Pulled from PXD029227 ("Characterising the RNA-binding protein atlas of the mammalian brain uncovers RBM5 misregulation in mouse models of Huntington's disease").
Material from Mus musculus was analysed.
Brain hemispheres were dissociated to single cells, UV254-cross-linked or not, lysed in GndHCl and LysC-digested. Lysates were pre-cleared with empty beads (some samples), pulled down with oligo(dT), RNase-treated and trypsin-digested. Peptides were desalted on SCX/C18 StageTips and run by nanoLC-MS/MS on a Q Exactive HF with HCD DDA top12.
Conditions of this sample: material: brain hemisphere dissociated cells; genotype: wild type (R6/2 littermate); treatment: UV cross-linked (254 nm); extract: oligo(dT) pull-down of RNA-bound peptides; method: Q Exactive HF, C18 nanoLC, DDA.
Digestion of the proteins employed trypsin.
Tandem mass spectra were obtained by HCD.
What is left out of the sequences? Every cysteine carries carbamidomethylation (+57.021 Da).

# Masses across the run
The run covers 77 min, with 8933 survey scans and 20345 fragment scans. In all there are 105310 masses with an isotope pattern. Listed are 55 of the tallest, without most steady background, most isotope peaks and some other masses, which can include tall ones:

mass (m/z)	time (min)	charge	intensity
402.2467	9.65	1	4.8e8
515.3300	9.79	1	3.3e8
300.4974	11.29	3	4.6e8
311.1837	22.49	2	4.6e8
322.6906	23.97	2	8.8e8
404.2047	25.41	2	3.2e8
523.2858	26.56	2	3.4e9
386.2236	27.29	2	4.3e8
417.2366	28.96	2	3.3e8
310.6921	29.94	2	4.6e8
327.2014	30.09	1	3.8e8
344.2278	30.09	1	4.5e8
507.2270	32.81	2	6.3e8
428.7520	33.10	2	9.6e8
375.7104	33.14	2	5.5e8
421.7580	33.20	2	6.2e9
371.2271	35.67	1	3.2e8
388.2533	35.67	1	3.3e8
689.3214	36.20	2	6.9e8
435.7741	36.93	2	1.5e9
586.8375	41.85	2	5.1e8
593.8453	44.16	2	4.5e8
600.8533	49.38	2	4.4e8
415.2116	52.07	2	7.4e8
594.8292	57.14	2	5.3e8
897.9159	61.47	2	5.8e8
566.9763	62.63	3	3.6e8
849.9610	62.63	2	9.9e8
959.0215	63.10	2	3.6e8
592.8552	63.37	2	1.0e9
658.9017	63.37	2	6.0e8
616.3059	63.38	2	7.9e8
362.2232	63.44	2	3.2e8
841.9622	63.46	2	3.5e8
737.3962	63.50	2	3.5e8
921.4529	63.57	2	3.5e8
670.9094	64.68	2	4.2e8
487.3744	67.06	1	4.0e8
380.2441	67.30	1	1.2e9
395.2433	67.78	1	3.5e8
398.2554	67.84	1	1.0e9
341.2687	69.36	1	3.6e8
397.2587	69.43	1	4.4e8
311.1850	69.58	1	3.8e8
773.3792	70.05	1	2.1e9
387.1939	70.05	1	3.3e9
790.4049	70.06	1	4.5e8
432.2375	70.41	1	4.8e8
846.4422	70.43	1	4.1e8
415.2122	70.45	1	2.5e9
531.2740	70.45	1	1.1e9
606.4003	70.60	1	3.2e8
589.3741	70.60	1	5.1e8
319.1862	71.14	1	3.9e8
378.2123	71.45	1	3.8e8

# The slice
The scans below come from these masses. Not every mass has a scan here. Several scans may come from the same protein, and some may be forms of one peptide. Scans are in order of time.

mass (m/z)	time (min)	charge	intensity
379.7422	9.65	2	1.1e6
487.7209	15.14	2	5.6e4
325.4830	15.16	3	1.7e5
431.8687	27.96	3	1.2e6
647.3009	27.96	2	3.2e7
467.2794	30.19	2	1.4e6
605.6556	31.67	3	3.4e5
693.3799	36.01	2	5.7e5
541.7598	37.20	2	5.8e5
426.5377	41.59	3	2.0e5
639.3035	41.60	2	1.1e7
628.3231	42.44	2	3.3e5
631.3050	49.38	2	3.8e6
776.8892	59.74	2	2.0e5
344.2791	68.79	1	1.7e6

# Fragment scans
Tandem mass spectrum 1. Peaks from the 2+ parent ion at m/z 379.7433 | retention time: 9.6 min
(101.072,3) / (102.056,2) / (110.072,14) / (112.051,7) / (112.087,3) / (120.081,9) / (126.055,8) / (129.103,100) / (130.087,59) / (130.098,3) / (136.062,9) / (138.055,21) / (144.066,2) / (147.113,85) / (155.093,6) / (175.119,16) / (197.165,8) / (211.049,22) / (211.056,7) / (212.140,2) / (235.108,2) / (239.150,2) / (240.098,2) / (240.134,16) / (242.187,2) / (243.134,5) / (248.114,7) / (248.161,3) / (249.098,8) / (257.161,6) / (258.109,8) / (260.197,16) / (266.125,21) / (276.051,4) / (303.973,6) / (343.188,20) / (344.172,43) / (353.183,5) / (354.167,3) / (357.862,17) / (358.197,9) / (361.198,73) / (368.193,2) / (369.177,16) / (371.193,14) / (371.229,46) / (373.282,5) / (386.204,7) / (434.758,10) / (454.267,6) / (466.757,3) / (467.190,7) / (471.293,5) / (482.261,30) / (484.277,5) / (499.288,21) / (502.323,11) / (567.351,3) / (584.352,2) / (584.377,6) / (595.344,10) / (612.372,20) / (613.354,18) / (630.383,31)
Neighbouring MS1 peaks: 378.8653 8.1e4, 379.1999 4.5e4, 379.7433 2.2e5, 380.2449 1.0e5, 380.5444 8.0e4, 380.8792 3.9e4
Suggested sequence: KGAQ(+0.98)IIK
Certainty: very strong, 99%
Ion assignments:
(101.072,3) ? / (102.056,2) ? / (110.072,14) ? / (112.051,7) ? / (112.087,3) ? / (120.081,9) ? / (126.055,8) ? / (129.103,100) y1-H2O / (130.087,59) y1-NH3 / (130.098,3) ? / (136.062,9) ? / (138.055,21) ? / (144.066,2) ? / (147.113,85) y1 / (155.093,6) ? / (175.119,16) ? / (197.165,8) ? / (211.049,22) ? / (211.056,7) ? / (212.140,2) ? / (235.108,2) ? / (239.150,2) b3-H2O / (240.098,2) ? / (240.134,16) b3-NH3 / (242.187,2) y2-H2O / (243.134,5) internal-Q(+0.98)I / (248.114,7) ? / (248.161,3) ? / (249.098,8) ? / (257.161,6) b3 / (258.109,8) internal-GAQ(+0.98) / (260.197,16) y2 / (266.125,21) ? / (276.051,4) ? / (303.973,6) ? / (343.188,20) ? / (344.172,43) ? / (353.183,5) ? / (354.167,3) ? / (357.862,17) ? / (358.197,9) ? / (361.198,73) ? / (368.193,2) b4-H2O / (369.177,16) b4-NH3 / (371.193,14) internal-GAQ(+0.98)I / (371.229,46) p-NH3++ / (373.282,5) y3 / (386.204,7) b4 / (434.758,10) ? / (454.267,6) ? / (466.757,3) ? / (467.190,7) ? / (471.293,5) a5 / (482.261,30) b5-NH3 / (484.277,5) ? / (499.288,21) b5 / (502.323,11) y4 / (567.351,3) ? / (584.352,2) ? / (584.377,6) a6 / (595.344,10) b6-NH3 / (612.372,20) b6 / (613.354,18) y6-NH3 / (630.383,31) y6

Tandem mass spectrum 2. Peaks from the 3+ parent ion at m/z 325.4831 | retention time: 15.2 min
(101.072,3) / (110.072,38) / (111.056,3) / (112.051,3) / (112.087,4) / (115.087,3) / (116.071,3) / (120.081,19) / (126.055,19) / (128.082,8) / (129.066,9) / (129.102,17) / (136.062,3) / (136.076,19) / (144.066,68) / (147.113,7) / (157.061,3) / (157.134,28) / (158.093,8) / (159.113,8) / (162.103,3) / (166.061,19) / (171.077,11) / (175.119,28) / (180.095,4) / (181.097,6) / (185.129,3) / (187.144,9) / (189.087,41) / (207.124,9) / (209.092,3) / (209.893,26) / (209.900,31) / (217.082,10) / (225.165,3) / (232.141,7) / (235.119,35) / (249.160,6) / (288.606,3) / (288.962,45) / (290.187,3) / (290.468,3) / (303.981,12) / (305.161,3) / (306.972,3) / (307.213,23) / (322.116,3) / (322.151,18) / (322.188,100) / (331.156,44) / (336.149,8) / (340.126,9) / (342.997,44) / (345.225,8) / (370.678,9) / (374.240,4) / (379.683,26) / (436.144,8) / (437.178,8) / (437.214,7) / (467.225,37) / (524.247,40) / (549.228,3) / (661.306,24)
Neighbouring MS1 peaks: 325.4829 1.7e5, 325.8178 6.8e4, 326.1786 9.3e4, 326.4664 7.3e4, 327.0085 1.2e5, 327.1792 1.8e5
Suggested sequence: DTPHSDFR
Certainty: very strong, 99%
Ion assignments:
(101.072,3) ? / (110.072,38) Imm-H / (111.056,3) ? / (112.051,3) ? / (112.087,4) Imm-R-NH3 / (115.087,3) ? / (116.071,3) ? / (120.081,19) Imm-F / (126.055,19) ? / (128.082,8) ? / (129.066,9) ? / (129.102,17) ? / (136.062,3) ? / (136.076,19) ? / (144.066,68) ? / (147.113,7) ? / (157.061,3) ? / (157.134,28) ? / (158.093,8) y1-NH3 / (159.113,8) ? / (162.103,3) ? / (166.061,19) ? / (171.077,11) ? / (175.119,28) y1 / (180.095,4) ? / (181.097,6) ? / (185.129,3) ? / (187.144,9) ? / (189.087,41) a2 / (207.124,9) internal-PH-CO / (209.092,3) ? / (209.893,26) ? / (209.900,31) ? / (217.082,10) b2 / (225.165,3) ? / (232.141,7) ? / (235.119,35) internal-PH / (249.160,6) ? / (288.606,3) ? / (288.962,45) ? / (290.187,3) ? / (290.468,3) ? / (303.981,12) ? / (305.161,3) y2-NH3 / (306.972,3) ? / (307.213,23) ? / (322.116,3) internal-HSD-H2O / (322.151,18) y5-H2O++ / (322.188,100) y2 / (331.156,44) y5++ / (336.149,8) ? / (340.126,9) internal-HSD / (342.997,44) ? / (345.225,8) ? / (370.678,9) y6-H2O++ / (374.240,4) ? / (379.683,26) y6++ / (436.144,8) ? / (437.178,8) internal-PHSD / (437.214,7) y3 / (467.225,37) ? / (524.247,40) y4 / (549.228,3) ? / (661.306,24) y5

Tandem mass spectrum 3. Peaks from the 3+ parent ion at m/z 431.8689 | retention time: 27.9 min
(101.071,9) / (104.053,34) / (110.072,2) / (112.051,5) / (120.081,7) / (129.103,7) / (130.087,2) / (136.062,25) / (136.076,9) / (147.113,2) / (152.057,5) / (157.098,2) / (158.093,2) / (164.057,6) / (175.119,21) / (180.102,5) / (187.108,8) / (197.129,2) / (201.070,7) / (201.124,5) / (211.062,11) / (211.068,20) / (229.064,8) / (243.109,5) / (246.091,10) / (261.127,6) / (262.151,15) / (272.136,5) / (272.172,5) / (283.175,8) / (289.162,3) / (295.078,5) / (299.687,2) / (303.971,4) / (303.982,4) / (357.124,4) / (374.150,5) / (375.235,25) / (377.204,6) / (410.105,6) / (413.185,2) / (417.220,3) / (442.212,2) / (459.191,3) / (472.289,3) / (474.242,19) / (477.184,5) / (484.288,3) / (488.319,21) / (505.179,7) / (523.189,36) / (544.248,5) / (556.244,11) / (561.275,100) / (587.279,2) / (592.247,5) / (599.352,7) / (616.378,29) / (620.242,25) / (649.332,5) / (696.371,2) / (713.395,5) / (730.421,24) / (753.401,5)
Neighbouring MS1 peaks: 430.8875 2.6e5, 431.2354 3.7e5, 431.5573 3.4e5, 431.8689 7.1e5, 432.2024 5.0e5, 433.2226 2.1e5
Suggested sequence: LM(+15.99)M(+15.99)DPLSGQNR
Certainty: very strong, 99%
Ion assignments:
(101.071,9) Imm-Q / (104.053,34) Imm-M / (110.072,2) ? / (112.051,5) ? / (120.081,7) ? / (129.103,7) ? / (130.087,2) ? / (136.062,25) ? / (136.076,9) ? / (147.113,2) ? / (152.057,5) ? / (157.098,2) ? / (158.093,2) y1-NH3 / (164.057,6) ? / (175.119,21) y1 / (180.102,5) ? / (187.108,8) ? / (197.129,2) b2-CH4SO / (201.070,7) ? / (201.124,5) internal-LS / (211.062,11) ? / (211.068,20) ? / (229.064,8) ? / (243.109,5) internal-QN / (246.091,10) ? / (261.127,6) b2 / (262.151,15) ? / (272.136,5) y2-NH3 / (272.172,5) ? / (283.175,8) ? / (289.162,3) y2 / (295.078,5) internal-M(+15.99)M(+15.99) / (299.687,2) ? / (303.971,4) ? / (303.982,4) ? / (357.124,4) ? / (374.150,5) ? / (375.235,25) ? / (377.204,6) y7-H2O++ / (410.105,6) internal-M(+15.99)M(+15.99)D / (413.185,2) ? / (417.220,3) y3 / (442.212,2) ? / (459.191,3) b4-CH4SO / (472.289,3) ? / (474.242,19) y4 / (477.184,5) ? / (484.288,3) ? / (488.319,21) ? / (505.179,7) b4-H2O / (523.189,36) b4 / (544.248,5) y5-NH3 / (556.244,11) b5-CH4SO / (561.275,100) y5 / (587.279,2) ? / (592.247,5) a5 / (599.352,7) ? / (616.378,29) ? / (620.242,25) b5 / (649.332,5) ? / (696.371,2) ? / (713.395,5) ? / (730.421,24) ? / (753.401,5) y7-H2O

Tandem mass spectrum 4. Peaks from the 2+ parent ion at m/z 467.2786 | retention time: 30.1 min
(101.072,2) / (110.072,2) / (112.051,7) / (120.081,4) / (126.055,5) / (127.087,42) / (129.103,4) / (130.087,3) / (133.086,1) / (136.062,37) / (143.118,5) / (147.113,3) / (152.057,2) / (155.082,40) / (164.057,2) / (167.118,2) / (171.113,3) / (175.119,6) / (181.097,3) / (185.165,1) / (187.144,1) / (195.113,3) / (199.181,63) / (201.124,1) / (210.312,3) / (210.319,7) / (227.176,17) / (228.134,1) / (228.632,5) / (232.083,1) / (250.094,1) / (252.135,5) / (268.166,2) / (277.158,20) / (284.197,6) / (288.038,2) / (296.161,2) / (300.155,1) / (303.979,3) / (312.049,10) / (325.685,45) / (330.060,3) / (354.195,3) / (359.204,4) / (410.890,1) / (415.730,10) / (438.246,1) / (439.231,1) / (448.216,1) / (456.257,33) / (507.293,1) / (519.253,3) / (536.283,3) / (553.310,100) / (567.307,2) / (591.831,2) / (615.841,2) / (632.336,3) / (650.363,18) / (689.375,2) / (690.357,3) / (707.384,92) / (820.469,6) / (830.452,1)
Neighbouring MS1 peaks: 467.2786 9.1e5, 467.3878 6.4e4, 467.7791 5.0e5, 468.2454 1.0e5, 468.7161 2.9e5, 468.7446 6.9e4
Suggested sequence: LLGPPPPSR
Certainty: very strong, 99%
Ion assignments:
(101.072,2) ? / (110.072,2) ? / (112.051,7) ? / (120.081,4) ? / (126.055,5) ? / (127.087,42) internal-GP-CO / (129.103,4) ? / (130.087,3) ? / (133.086,1) ? / (136.062,37) ? / (143.118,5) internal-LG-CO / (147.113,3) ? / (152.057,2) ? / (155.082,40) internal-GP / (164.057,2) ? / (167.118,2) internal-PP-CO / (171.113,3) internal-LG / (175.119,6) y1 / (181.097,3) ? / (185.165,1) ? / (187.144,1) ? / (195.113,3) internal-PP / (199.181,63) a2 / (201.124,1) ? / (210.312,3) ? / (210.319,7) ? / (227.176,17) b2 / (228.134,1) ? / (228.632,5) y4++ / (232.083,1) ? / (250.094,1) ? / (252.135,5) internal-GPP / (268.166,2) internal-LGP / (277.158,20) y5++ / (284.197,6) b3 / (288.038,2) ? / (296.161,2) ? / (300.155,1) ? / (303.979,3) ? / (312.049,10) ? / (325.685,45) y6++ / (330.060,3) ? / (354.195,3) y7++ / (359.204,4) y3 / (410.890,1) ? / (415.730,10) ? / (438.246,1) y4-H2O / (439.231,1) y4-NH3 / (448.216,1) ? / (456.257,33) y4 / (507.293,1) ? / (519.253,3) ? / (536.283,3) y5-NH3 / (553.310,100) y5 / (567.307,2) ? / (591.831,2) ? / (615.841,2) ? / (632.336,3) ? / (650.363,18) y6 / (689.375,2) y7-H2O / (690.357,3) y7-NH3 / (707.384,92) y7 / (820.469,6) y8 / (830.452,1) ?

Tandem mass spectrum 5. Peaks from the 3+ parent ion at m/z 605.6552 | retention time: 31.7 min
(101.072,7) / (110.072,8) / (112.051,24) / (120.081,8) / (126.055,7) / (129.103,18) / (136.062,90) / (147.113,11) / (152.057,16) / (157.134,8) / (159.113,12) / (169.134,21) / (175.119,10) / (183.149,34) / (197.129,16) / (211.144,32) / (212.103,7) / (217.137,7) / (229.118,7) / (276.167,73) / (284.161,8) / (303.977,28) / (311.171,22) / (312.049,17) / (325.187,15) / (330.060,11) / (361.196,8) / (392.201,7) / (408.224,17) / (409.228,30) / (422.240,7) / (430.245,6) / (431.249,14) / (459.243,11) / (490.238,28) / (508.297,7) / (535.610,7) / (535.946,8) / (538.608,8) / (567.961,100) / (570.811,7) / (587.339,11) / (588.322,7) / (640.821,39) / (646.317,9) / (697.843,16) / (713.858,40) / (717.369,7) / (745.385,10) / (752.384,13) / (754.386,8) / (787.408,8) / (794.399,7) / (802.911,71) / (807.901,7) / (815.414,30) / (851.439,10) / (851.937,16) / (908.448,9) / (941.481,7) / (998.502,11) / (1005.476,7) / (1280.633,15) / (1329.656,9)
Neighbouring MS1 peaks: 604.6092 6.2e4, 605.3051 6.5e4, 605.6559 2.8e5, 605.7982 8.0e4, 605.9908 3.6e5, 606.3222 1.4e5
Suggested sequence: IPPLNPGQGPGPNKGDTR
Certainty: very strong, 99%
Ion assignments:
(101.072,7) Imm-Q / (110.072,8) ? / (112.051,24) ? / (120.081,8) ? / (126.055,7) ? / (129.103,18) ? / (136.062,90) ? / (147.113,11) ? / (152.057,16) ? / (157.134,8) ? / (159.113,12) ? / (169.134,21) ? / (175.119,10) y1 / (183.149,34) a2 / (197.129,16) ? / (211.144,32) b2 / (212.103,7) internal-GPG / (217.137,7) ? / (229.118,7) ? / (276.167,73) y2 / (284.161,8) ? / (303.977,28) ? / (311.171,22) ? / (312.049,17) ? / (325.187,15) internal-PLN / (330.060,11) ? / (361.196,8) ? / (392.201,7) ? / (408.224,17) ? / (409.228,30) ? / (422.240,7) internal-PPLN / (430.245,6) ? / (431.249,14) ? / (459.243,11) ? / (490.238,28) ? / (508.297,7) ? / (535.610,7) y16+++ / (535.946,8) y16+++ isotope / (538.608,8) ? / (567.961,100) y17+++ / (570.811,7) ? / (587.339,11) ? / (588.322,7) ? / (640.821,39) y13++ / (646.317,9) ? / (697.843,16) y14++ / (713.858,40) ? / (717.369,7) ? / (745.385,10) y15-H2O++ / (752.384,13) ? / (754.386,8) y15++ / (787.408,8) y7 / (794.399,7) y16-NH3++ / (802.911,71) y16++ / (807.901,7) ? / (815.414,30) ? / (851.439,10) y17++ / (851.937,16) y17++ isotope / (908.448,9) ? / (941.481,7) y9 / (998.502,11) y10 / (1005.476,7) ? / (1280.633,15) y13 / (1329.656,9) ?

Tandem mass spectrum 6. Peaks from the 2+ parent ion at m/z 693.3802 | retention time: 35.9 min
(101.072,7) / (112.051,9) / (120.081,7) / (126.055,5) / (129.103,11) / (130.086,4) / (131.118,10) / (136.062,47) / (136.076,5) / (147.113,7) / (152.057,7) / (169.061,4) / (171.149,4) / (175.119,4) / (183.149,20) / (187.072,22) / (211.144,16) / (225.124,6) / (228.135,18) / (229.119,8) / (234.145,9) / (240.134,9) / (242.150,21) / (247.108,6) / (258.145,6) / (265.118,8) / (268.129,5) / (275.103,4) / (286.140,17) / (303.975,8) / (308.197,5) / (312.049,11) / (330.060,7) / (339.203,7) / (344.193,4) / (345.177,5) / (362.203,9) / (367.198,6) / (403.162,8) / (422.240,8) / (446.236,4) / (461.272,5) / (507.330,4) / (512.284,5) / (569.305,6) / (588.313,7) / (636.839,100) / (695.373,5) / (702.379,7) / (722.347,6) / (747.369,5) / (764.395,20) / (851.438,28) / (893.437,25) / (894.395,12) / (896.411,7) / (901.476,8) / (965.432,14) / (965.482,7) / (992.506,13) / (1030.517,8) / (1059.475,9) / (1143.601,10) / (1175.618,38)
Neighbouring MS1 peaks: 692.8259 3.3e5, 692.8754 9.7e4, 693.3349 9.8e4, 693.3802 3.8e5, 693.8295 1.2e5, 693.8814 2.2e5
Against scan 5, this peptide measures about 429.20 Da lighter. Recurring here: that scan's b2. Shifted by that mass, divided by the ion's charge: that scan's y9 to 512.28 (y5 here), y10 to 569.31 (y6 here), y13 to 851.44 (y9 here), y16++ to 588.31 (y12++ here), y17++ to 636.84 (y13++ here).
Suggested sequence: IPPLNPGQGPGPNK
Certainty: very strong, 99%
Ion assignments:
(101.072,7) Imm-Q / (112.051,9) ? / (120.081,7) ? / (126.055,5) ? / (129.103,11) y1-H2O / (130.086,4) y1-NH3 / (131.118,10) ? / (136.062,47) ? / (136.076,5) ? / (147.113,7) y1 / (152.057,7) ? / (169.061,4) ? / (171.149,4) ? / (175.119,4) ? / (183.149,20) a2 / (187.072,22) ? / (211.144,16) b2 / (225.124,6) ? / (228.135,18) ? / (229.119,8) ? / (234.145,9) ? / (240.134,9) ? / (242.150,21) ? / (247.108,6) ? / (258.145,6) ? / (265.118,8) ? / (268.129,5) ? / (275.103,4) ? / (286.140,17) ? / (303.975,8) ? / (308.197,5) b3 / (312.049,11) ? / (330.060,7) ? / (339.203,7) ? / (344.193,4) ? / (345.177,5) ? / (362.203,9) ? / (367.198,6) ? / (403.162,8) ? / (422.240,8) internal-PPLN / (446.236,4) ? / (461.272,5) ? / (507.330,4) ? / (512.284,5) y5 / (569.305,6) y6 / (588.313,7) y12++ / (636.839,100) y13++ / (695.373,5) ? / (702.379,7) ? / (722.347,6) ? / (747.369,5) ? / (764.395,20) ? / (851.438,28) y9 / (893.437,25) ? / (894.395,12) ? / (896.411,7) ? / (901.476,8) ? / (965.432,14) ? / (965.482,7) y10 / (992.506,13) ? / (1030.517,8) ? / (1059.475,9) ? / (1143.601,10) ? / (1175.618,38) y12

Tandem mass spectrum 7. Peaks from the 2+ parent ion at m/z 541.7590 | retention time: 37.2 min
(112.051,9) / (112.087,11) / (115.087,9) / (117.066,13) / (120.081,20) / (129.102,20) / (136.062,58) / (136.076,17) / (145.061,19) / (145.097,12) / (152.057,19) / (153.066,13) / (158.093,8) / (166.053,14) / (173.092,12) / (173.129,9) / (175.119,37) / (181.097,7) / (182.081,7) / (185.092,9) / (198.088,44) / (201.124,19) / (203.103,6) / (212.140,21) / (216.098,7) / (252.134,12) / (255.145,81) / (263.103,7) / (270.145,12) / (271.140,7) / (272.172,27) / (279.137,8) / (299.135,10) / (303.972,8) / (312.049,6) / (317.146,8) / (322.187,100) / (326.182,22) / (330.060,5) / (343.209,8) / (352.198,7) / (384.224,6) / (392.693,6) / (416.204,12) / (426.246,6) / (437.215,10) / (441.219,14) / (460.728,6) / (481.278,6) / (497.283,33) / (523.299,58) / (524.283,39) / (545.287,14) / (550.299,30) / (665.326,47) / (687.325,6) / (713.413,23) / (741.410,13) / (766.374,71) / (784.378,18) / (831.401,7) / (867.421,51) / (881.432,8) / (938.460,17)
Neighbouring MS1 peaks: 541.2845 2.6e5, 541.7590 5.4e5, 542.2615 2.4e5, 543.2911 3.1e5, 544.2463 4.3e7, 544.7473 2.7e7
Suggested sequence: GSATTDLDFR
Certainty: very strong, 99%
Ion assignments:
(112.051,9) ? / (112.087,11) Imm-R-NH3 / (115.087,9) ? / (117.066,13) a2 / (120.081,20) Imm-F / (129.102,20) ? / (136.062,58) ? / (136.076,17) ? / (145.061,19) b2 / (145.097,12) ? / (152.057,19) ? / (153.066,13) ? / (158.093,8) y1-NH3 / (166.053,14) ? / (173.092,12) ? / (173.129,9) ? / (175.119,37) y1 / (181.097,7) ? / (182.081,7) ? / (185.092,9) ? / (198.088,44) b3-H2O / (201.124,19) ? / (203.103,6) ? / (212.140,21) ? / (216.098,7) b3 / (252.134,12) ? / (255.145,81) ? / (263.103,7) ? / (270.145,12) ? / (271.140,7) ? / (272.172,27) ? / (279.137,8) ? / (299.135,10) b4-H2O / (303.972,8) ? / (312.049,6) ? / (317.146,8) b4 / (322.187,100) y2 / (326.182,22) ? / (330.060,5) ? / (343.209,8) ? / (352.198,7) ? / (384.224,6) ? / (392.693,6) ? / (416.204,12) ? / (426.246,6) ? / (437.215,10) y3 / (441.219,14) ? / (460.728,6) y8-H2O++ / (481.278,6) ? / (497.283,33) ? / (523.299,58) ? / (524.283,39) ? / (545.287,14) ? / (550.299,30) y4 / (665.326,47) y5 / (687.325,6) ? / (713.413,23) ? / (741.410,13) ? / (766.374,71) y6 / (784.378,18) ? / (831.401,7) ? / (867.421,51) y7 / (881.432,8) ? / (938.460,17) y8

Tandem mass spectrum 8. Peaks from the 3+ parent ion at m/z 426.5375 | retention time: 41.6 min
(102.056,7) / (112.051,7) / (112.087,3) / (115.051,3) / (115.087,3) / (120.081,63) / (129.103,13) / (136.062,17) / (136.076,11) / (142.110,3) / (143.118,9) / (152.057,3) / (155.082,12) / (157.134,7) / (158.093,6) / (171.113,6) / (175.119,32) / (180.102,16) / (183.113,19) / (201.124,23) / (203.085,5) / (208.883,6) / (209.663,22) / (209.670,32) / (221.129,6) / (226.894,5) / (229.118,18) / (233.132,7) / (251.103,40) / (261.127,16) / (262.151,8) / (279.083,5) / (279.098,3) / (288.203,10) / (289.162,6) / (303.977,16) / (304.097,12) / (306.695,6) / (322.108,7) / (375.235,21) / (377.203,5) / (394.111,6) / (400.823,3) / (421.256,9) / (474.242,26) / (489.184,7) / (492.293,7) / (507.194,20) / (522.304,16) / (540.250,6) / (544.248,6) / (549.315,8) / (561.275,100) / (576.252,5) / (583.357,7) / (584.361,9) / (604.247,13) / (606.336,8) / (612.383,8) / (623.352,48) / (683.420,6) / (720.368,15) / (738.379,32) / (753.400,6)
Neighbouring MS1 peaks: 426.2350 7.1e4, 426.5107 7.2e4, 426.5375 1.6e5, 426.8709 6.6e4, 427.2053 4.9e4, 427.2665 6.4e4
Against scan 3, the neutral mass is about 15.99 Da lighter. Shared peaks include scan 3's b2, y1, y2, y4 and y5. Shifted by that mass: scan 3's b4 to 507.19, b5 to 604.25.
Suggested sequence: LM(+15.99)MDPLSGQNR
Certainty: strong, 95%
Ion assignments:
(102.056,7) ? / (112.051,7) ? / (112.087,3) Imm-R-NH3 / (115.051,3) ? / (115.087,3) ? / (120.081,63) ? / (129.103,13) ? / (136.062,17) ? / (136.076,11) ? / (142.110,3) ? / (143.118,9) ? / (152.057,3) ? / (155.082,12) ? / (157.134,7) ? / (158.093,6) y1-NH3 / (171.113,6) ? / (175.119,32) y1 / (180.102,16) ? / (183.113,19) ? / (201.124,23) ? / (203.085,5) ? / (208.883,6) ? / (209.663,22) ? / (209.670,32) ? / (221.129,6) ? / (226.894,5) ? / (229.118,18) ? / (233.132,7) a2 / (251.103,40) ? / (261.127,16) b2 / (262.151,8) ? / (279.083,5) ? / (279.098,3) ? / (288.203,10) ? / (289.162,6) y2 / (303.977,16) ? / (304.097,12) ? / (306.695,6) ? / (322.108,7) ? / (375.235,21) ? / (377.203,5) y7-H2O++ / (394.111,6) internal-M(+15.99)MD / (400.823,3) ? / (421.256,9) ? / (474.242,26) y4 / (489.184,7) b4-H2O / (492.293,7) ? / (507.194,20) b4 / (522.304,16) ? / (540.250,6) b5-CH4SO / (544.248,6) y5-NH3 / (549.315,8) ? / (561.275,100) y5 / (576.252,5) a5 / (583.357,7) ? / (584.361,9) ? / (604.247,13) b5 / (606.336,8) ? / (612.383,8) ? / (623.352,48) ? / (683.420,6) ? / (720.368,15) ? / (738.379,32) ? / (753.400,6) y7-H2O

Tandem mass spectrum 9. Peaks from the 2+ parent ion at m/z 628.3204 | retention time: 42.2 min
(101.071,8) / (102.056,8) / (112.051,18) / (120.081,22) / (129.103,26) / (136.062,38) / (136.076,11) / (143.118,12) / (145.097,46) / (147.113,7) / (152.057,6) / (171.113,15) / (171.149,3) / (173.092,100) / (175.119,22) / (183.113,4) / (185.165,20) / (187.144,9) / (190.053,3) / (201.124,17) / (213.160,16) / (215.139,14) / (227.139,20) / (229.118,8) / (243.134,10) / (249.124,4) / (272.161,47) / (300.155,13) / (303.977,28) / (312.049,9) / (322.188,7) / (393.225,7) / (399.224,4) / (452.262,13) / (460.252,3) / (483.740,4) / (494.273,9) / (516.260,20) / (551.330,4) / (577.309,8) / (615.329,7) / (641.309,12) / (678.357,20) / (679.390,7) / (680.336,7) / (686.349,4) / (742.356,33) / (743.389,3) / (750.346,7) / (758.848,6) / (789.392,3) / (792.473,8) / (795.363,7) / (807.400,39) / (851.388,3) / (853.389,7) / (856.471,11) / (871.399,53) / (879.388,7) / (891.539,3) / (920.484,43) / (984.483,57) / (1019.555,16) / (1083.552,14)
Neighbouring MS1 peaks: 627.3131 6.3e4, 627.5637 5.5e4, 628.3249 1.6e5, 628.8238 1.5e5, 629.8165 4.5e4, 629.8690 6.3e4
Suggested sequence: TAVLETM(+15.99)TAFR
Certainty: very strong, 99%
Ion assignments:
(101.071,8) ? / (102.056,8) Imm-E / (112.051,18) ? / (120.081,22) Imm-F / (129.103,26) ? / (136.062,38) ? / (136.076,11) ? / (143.118,12) internal-AV-CO / (145.097,46) a2 / (147.113,7) ? / (152.057,6) ? / (171.113,15) internal-AV / (171.149,3) ? / (173.092,100) b2 / (175.119,22) y1 / (183.113,4) ? / (185.165,20) internal-VL-CO / (187.144,9) ? / (190.053,3) ? / (201.124,17) ? / (213.160,16) internal-VL / (215.139,14) internal-LE-CO / (227.139,20) ? / (229.118,8) ? / (243.134,10) internal-LE / (249.124,4) ? / (272.161,47) b3 / (300.155,13) ? / (303.977,28) ? / (312.049,9) ? / (322.188,7) y2 / (393.225,7) y3 / (399.224,4) ? / (452.262,13) ? / (460.252,3) ? / (483.740,4) y8-H2O++ / (494.273,9) y4 / (516.260,20) ? / (551.330,4) ? / (577.309,8) y5-CH4SO / (615.329,7) ? / (641.309,12) y5 / (678.357,20) y6-CH4SO / (679.390,7) ? / (680.336,7) ? / (686.349,4) ? / (742.356,33) y6 / (743.389,3) ? / (750.346,7) ? / (758.848,6) ? / (789.392,3) ? / (792.473,8) ? / (795.363,7) ? / (807.400,39) y7-CH4SO / (851.388,3) ? / (853.389,7) y7-H2O / (856.471,11) ? / (871.399,53) y7 / (879.388,7) ? / (891.539,3) ? / (920.484,43) y8-CH4SO / (984.483,57) y8 / (1019.555,16) y9-CH4SO / (1083.552,14) y9

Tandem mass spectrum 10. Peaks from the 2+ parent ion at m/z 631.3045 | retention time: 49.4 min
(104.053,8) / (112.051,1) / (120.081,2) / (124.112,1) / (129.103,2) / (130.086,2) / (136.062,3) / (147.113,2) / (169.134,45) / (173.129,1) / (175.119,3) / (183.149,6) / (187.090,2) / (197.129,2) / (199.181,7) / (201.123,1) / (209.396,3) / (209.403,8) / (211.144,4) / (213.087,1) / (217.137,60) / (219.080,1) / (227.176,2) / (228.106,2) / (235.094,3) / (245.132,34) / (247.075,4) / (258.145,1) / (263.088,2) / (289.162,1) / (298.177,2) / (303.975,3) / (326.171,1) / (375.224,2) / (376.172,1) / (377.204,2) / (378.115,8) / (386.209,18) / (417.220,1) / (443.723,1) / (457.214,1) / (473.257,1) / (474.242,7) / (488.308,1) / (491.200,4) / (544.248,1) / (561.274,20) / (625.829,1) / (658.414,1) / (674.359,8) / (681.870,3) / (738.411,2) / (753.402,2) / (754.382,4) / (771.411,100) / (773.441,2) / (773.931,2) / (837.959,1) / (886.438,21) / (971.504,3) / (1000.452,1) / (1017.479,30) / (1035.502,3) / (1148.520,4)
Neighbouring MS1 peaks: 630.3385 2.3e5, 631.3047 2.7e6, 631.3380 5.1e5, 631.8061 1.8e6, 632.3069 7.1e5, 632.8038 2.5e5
Against scan 8, the neutral mass is about 16.00 Da lighter. The peaks in common include scan 8's y1, y2, y4 and y5. Shifted by that mass: that scan's b2 to 245.13, b4 to 491.20.
Suggested sequence: LMMDPLSGQNR
Certainty: very strong, 99%
Ion assignments:
(104.053,8) Imm-M / (112.051,1) ? / (120.081,2) ? / (124.112,1) ? / (129.103,2) ? / (130.086,2) ? / (136.062,3) ? / (147.113,2) ? / (169.134,45) ? / (173.129,1) internal-LS-CO / (175.119,3) y1 / (183.149,6) internal-PL-CO / (187.090,2) ? / (197.129,2) ? / (199.181,7) ? / (201.123,1) internal-LS / (209.396,3) ? / (209.403,8) ? / (211.144,4) internal-PL / (213.087,1) internal-DP / (217.137,60) a2 / (219.080,1) internal-MD-CO / (227.176,2) ? / (228.106,2) ? / (235.094,3) internal-MM-CO / (245.132,34) b2 / (247.075,4) internal-MD / (258.145,1) internal-LSG / (263.088,2) internal-MM / (289.162,1) y2 / (298.177,2) internal-PLS / (303.975,3) ? / (326.171,1) internal-DPL / (375.224,2) ? / (376.172,1) b3 / (377.204,2) y7-H2O++ / (378.115,8) internal-MMD / (386.209,18) y7++ / (417.220,1) y3 / (443.723,1) y8++ / (457.214,1) y4-NH3 / (473.257,1) ? / (474.242,7) y4 / (488.308,1) ? / (491.200,4) b4 / (544.248,1) y5-NH3 / (561.274,20) y5 / (625.829,1) ? / (658.414,1) ? / (674.359,8) y6 / (681.870,3) ? / (738.411,2) ? / (753.402,2) y7-H2O / (754.382,4) y7-NH3 / (771.411,100) y7 / (773.441,2) ? / (773.931,2) ? / (837.959,1) ? / (886.438,21) y8 / (971.504,3) ? / (1000.452,1) y9-NH3 / (1017.479,30) y9 / (1035.502,3) ? / (1148.520,4) y10

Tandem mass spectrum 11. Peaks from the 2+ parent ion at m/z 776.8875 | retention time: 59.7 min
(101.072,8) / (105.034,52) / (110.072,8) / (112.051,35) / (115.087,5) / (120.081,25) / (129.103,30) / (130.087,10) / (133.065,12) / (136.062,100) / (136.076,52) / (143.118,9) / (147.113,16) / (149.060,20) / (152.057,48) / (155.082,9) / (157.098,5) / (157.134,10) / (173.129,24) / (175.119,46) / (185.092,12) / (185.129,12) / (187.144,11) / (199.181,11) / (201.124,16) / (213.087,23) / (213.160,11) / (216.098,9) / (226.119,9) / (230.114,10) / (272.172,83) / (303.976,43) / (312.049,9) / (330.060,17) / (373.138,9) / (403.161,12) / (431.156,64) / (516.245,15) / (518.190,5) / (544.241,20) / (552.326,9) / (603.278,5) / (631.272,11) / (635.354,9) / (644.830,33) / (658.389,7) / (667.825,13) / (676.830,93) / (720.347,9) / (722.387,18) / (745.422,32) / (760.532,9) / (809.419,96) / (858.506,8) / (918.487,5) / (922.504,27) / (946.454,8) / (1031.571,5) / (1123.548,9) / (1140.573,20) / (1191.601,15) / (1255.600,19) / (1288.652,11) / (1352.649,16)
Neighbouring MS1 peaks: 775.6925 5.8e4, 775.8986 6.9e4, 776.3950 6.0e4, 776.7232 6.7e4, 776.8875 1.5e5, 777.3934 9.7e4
Suggested sequence: ISPDW(+31.99)ISSM(+15.99)SIIR
Certainty: strong, 90%
Ion assignments:
(101.072,8) ? / (105.034,52) ? / (110.072,8) ? / (112.051,35) ? / (115.087,5) ? / (120.081,25) ? / (129.103,30) ? / (130.087,10) ? / (133.065,12) ? / (136.062,100) ? / (136.076,52) ? / (143.118,9) ? / (147.113,16) ? / (149.060,20) ? / (152.057,48) ? / (155.082,9) ? / (157.098,5) ? / (157.134,10) ? / (173.129,24) a2 / (175.119,46) y1 / (185.092,12) ? / (185.129,12) ? / (187.144,11) ? / (199.181,11) ? / (201.124,16) b2 / (213.087,23) ? / (213.160,11) ? / (216.098,9) ? / (226.119,9) ? / (230.114,10) ? / (272.172,83) ? / (303.976,43) ? / (312.049,9) ? / (330.060,17) ? / (373.138,9) ? / (403.161,12) ? / (431.156,64) internal-PDW(+31.99) / (516.245,15) ? / (518.190,5) internal-SPDW(+31.99) / (544.241,20) internal-PDW(+31.99)I / (552.326,9) ? / (603.278,5) a5 / (631.272,11) b5 / (635.354,9) y5 / (644.830,33) y11-CH4SO++ / (658.389,7) y6-CH4SO / (667.825,13) y11-H2O++ / (676.830,93) y11++ / (720.347,9) y12++ / (722.387,18) y6 / (745.422,32) y7-CH4SO / (760.532,9) ? / (809.419,96) y7 / (858.506,8) y8-CH4SO / (918.487,5) ? / (922.504,27) y8 / (946.454,8) ? / (1031.571,5) ? / (1123.548,9) y9-NH3 / (1140.573,20) y9 / (1191.601,15) y10-CH4SO / (1255.600,19) y10 / (1288.652,11) y11-CH4SO / (1352.649,16) y11

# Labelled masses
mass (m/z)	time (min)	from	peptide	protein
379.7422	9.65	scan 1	KGAQ(+0.98)IIK	Mrpl22
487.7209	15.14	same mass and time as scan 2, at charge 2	DTPHSDFR	Rbm6
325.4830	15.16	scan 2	DTPHSDFR	Rbm6
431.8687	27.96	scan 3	LM(+15.99)M(+15.99)DPLSGQNR	Hnrnpr
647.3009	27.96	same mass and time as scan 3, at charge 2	LM(+15.99)M(+15.99)DPLSGQNR	Hnrnpr
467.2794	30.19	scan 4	LLGPPPPSR	Ppp1r10
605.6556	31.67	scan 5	IPPLNPGQGPGPNKGDTR	Wdr33
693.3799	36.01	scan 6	IPPLNPGQGPGPNK	Wdr33
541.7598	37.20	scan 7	GSATTDLDFR	Rbm6
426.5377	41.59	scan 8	LM(+15.99)MDPLSGQNR	Hnrnpr
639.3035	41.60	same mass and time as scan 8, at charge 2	LM(+15.99)MDPLSGQNR	Hnrnpr
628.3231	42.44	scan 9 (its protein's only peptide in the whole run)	TAVLETM(+15.99)TAFR	Alad (rests on one peptide)
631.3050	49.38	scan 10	LMMDPLSGQNR	Hnrnpr
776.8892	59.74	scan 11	ISPDW(+31.99)ISSM(+15.99)SIIR	Wdr7
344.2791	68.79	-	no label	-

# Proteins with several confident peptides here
- Scans 2 and 7: 2 peptides of RNA binding motif protein 6 (Rbm6, S4R1W5). These scans cover residues 239-248 and 251-258 of its 1118 residues.
- Scans 5 and 6: 2 peptides of pre-mRNA 3' end processing protein WDR33 (Wdr33, Q8K4P0). These scans cover residues 937-954 of its 1330 residues.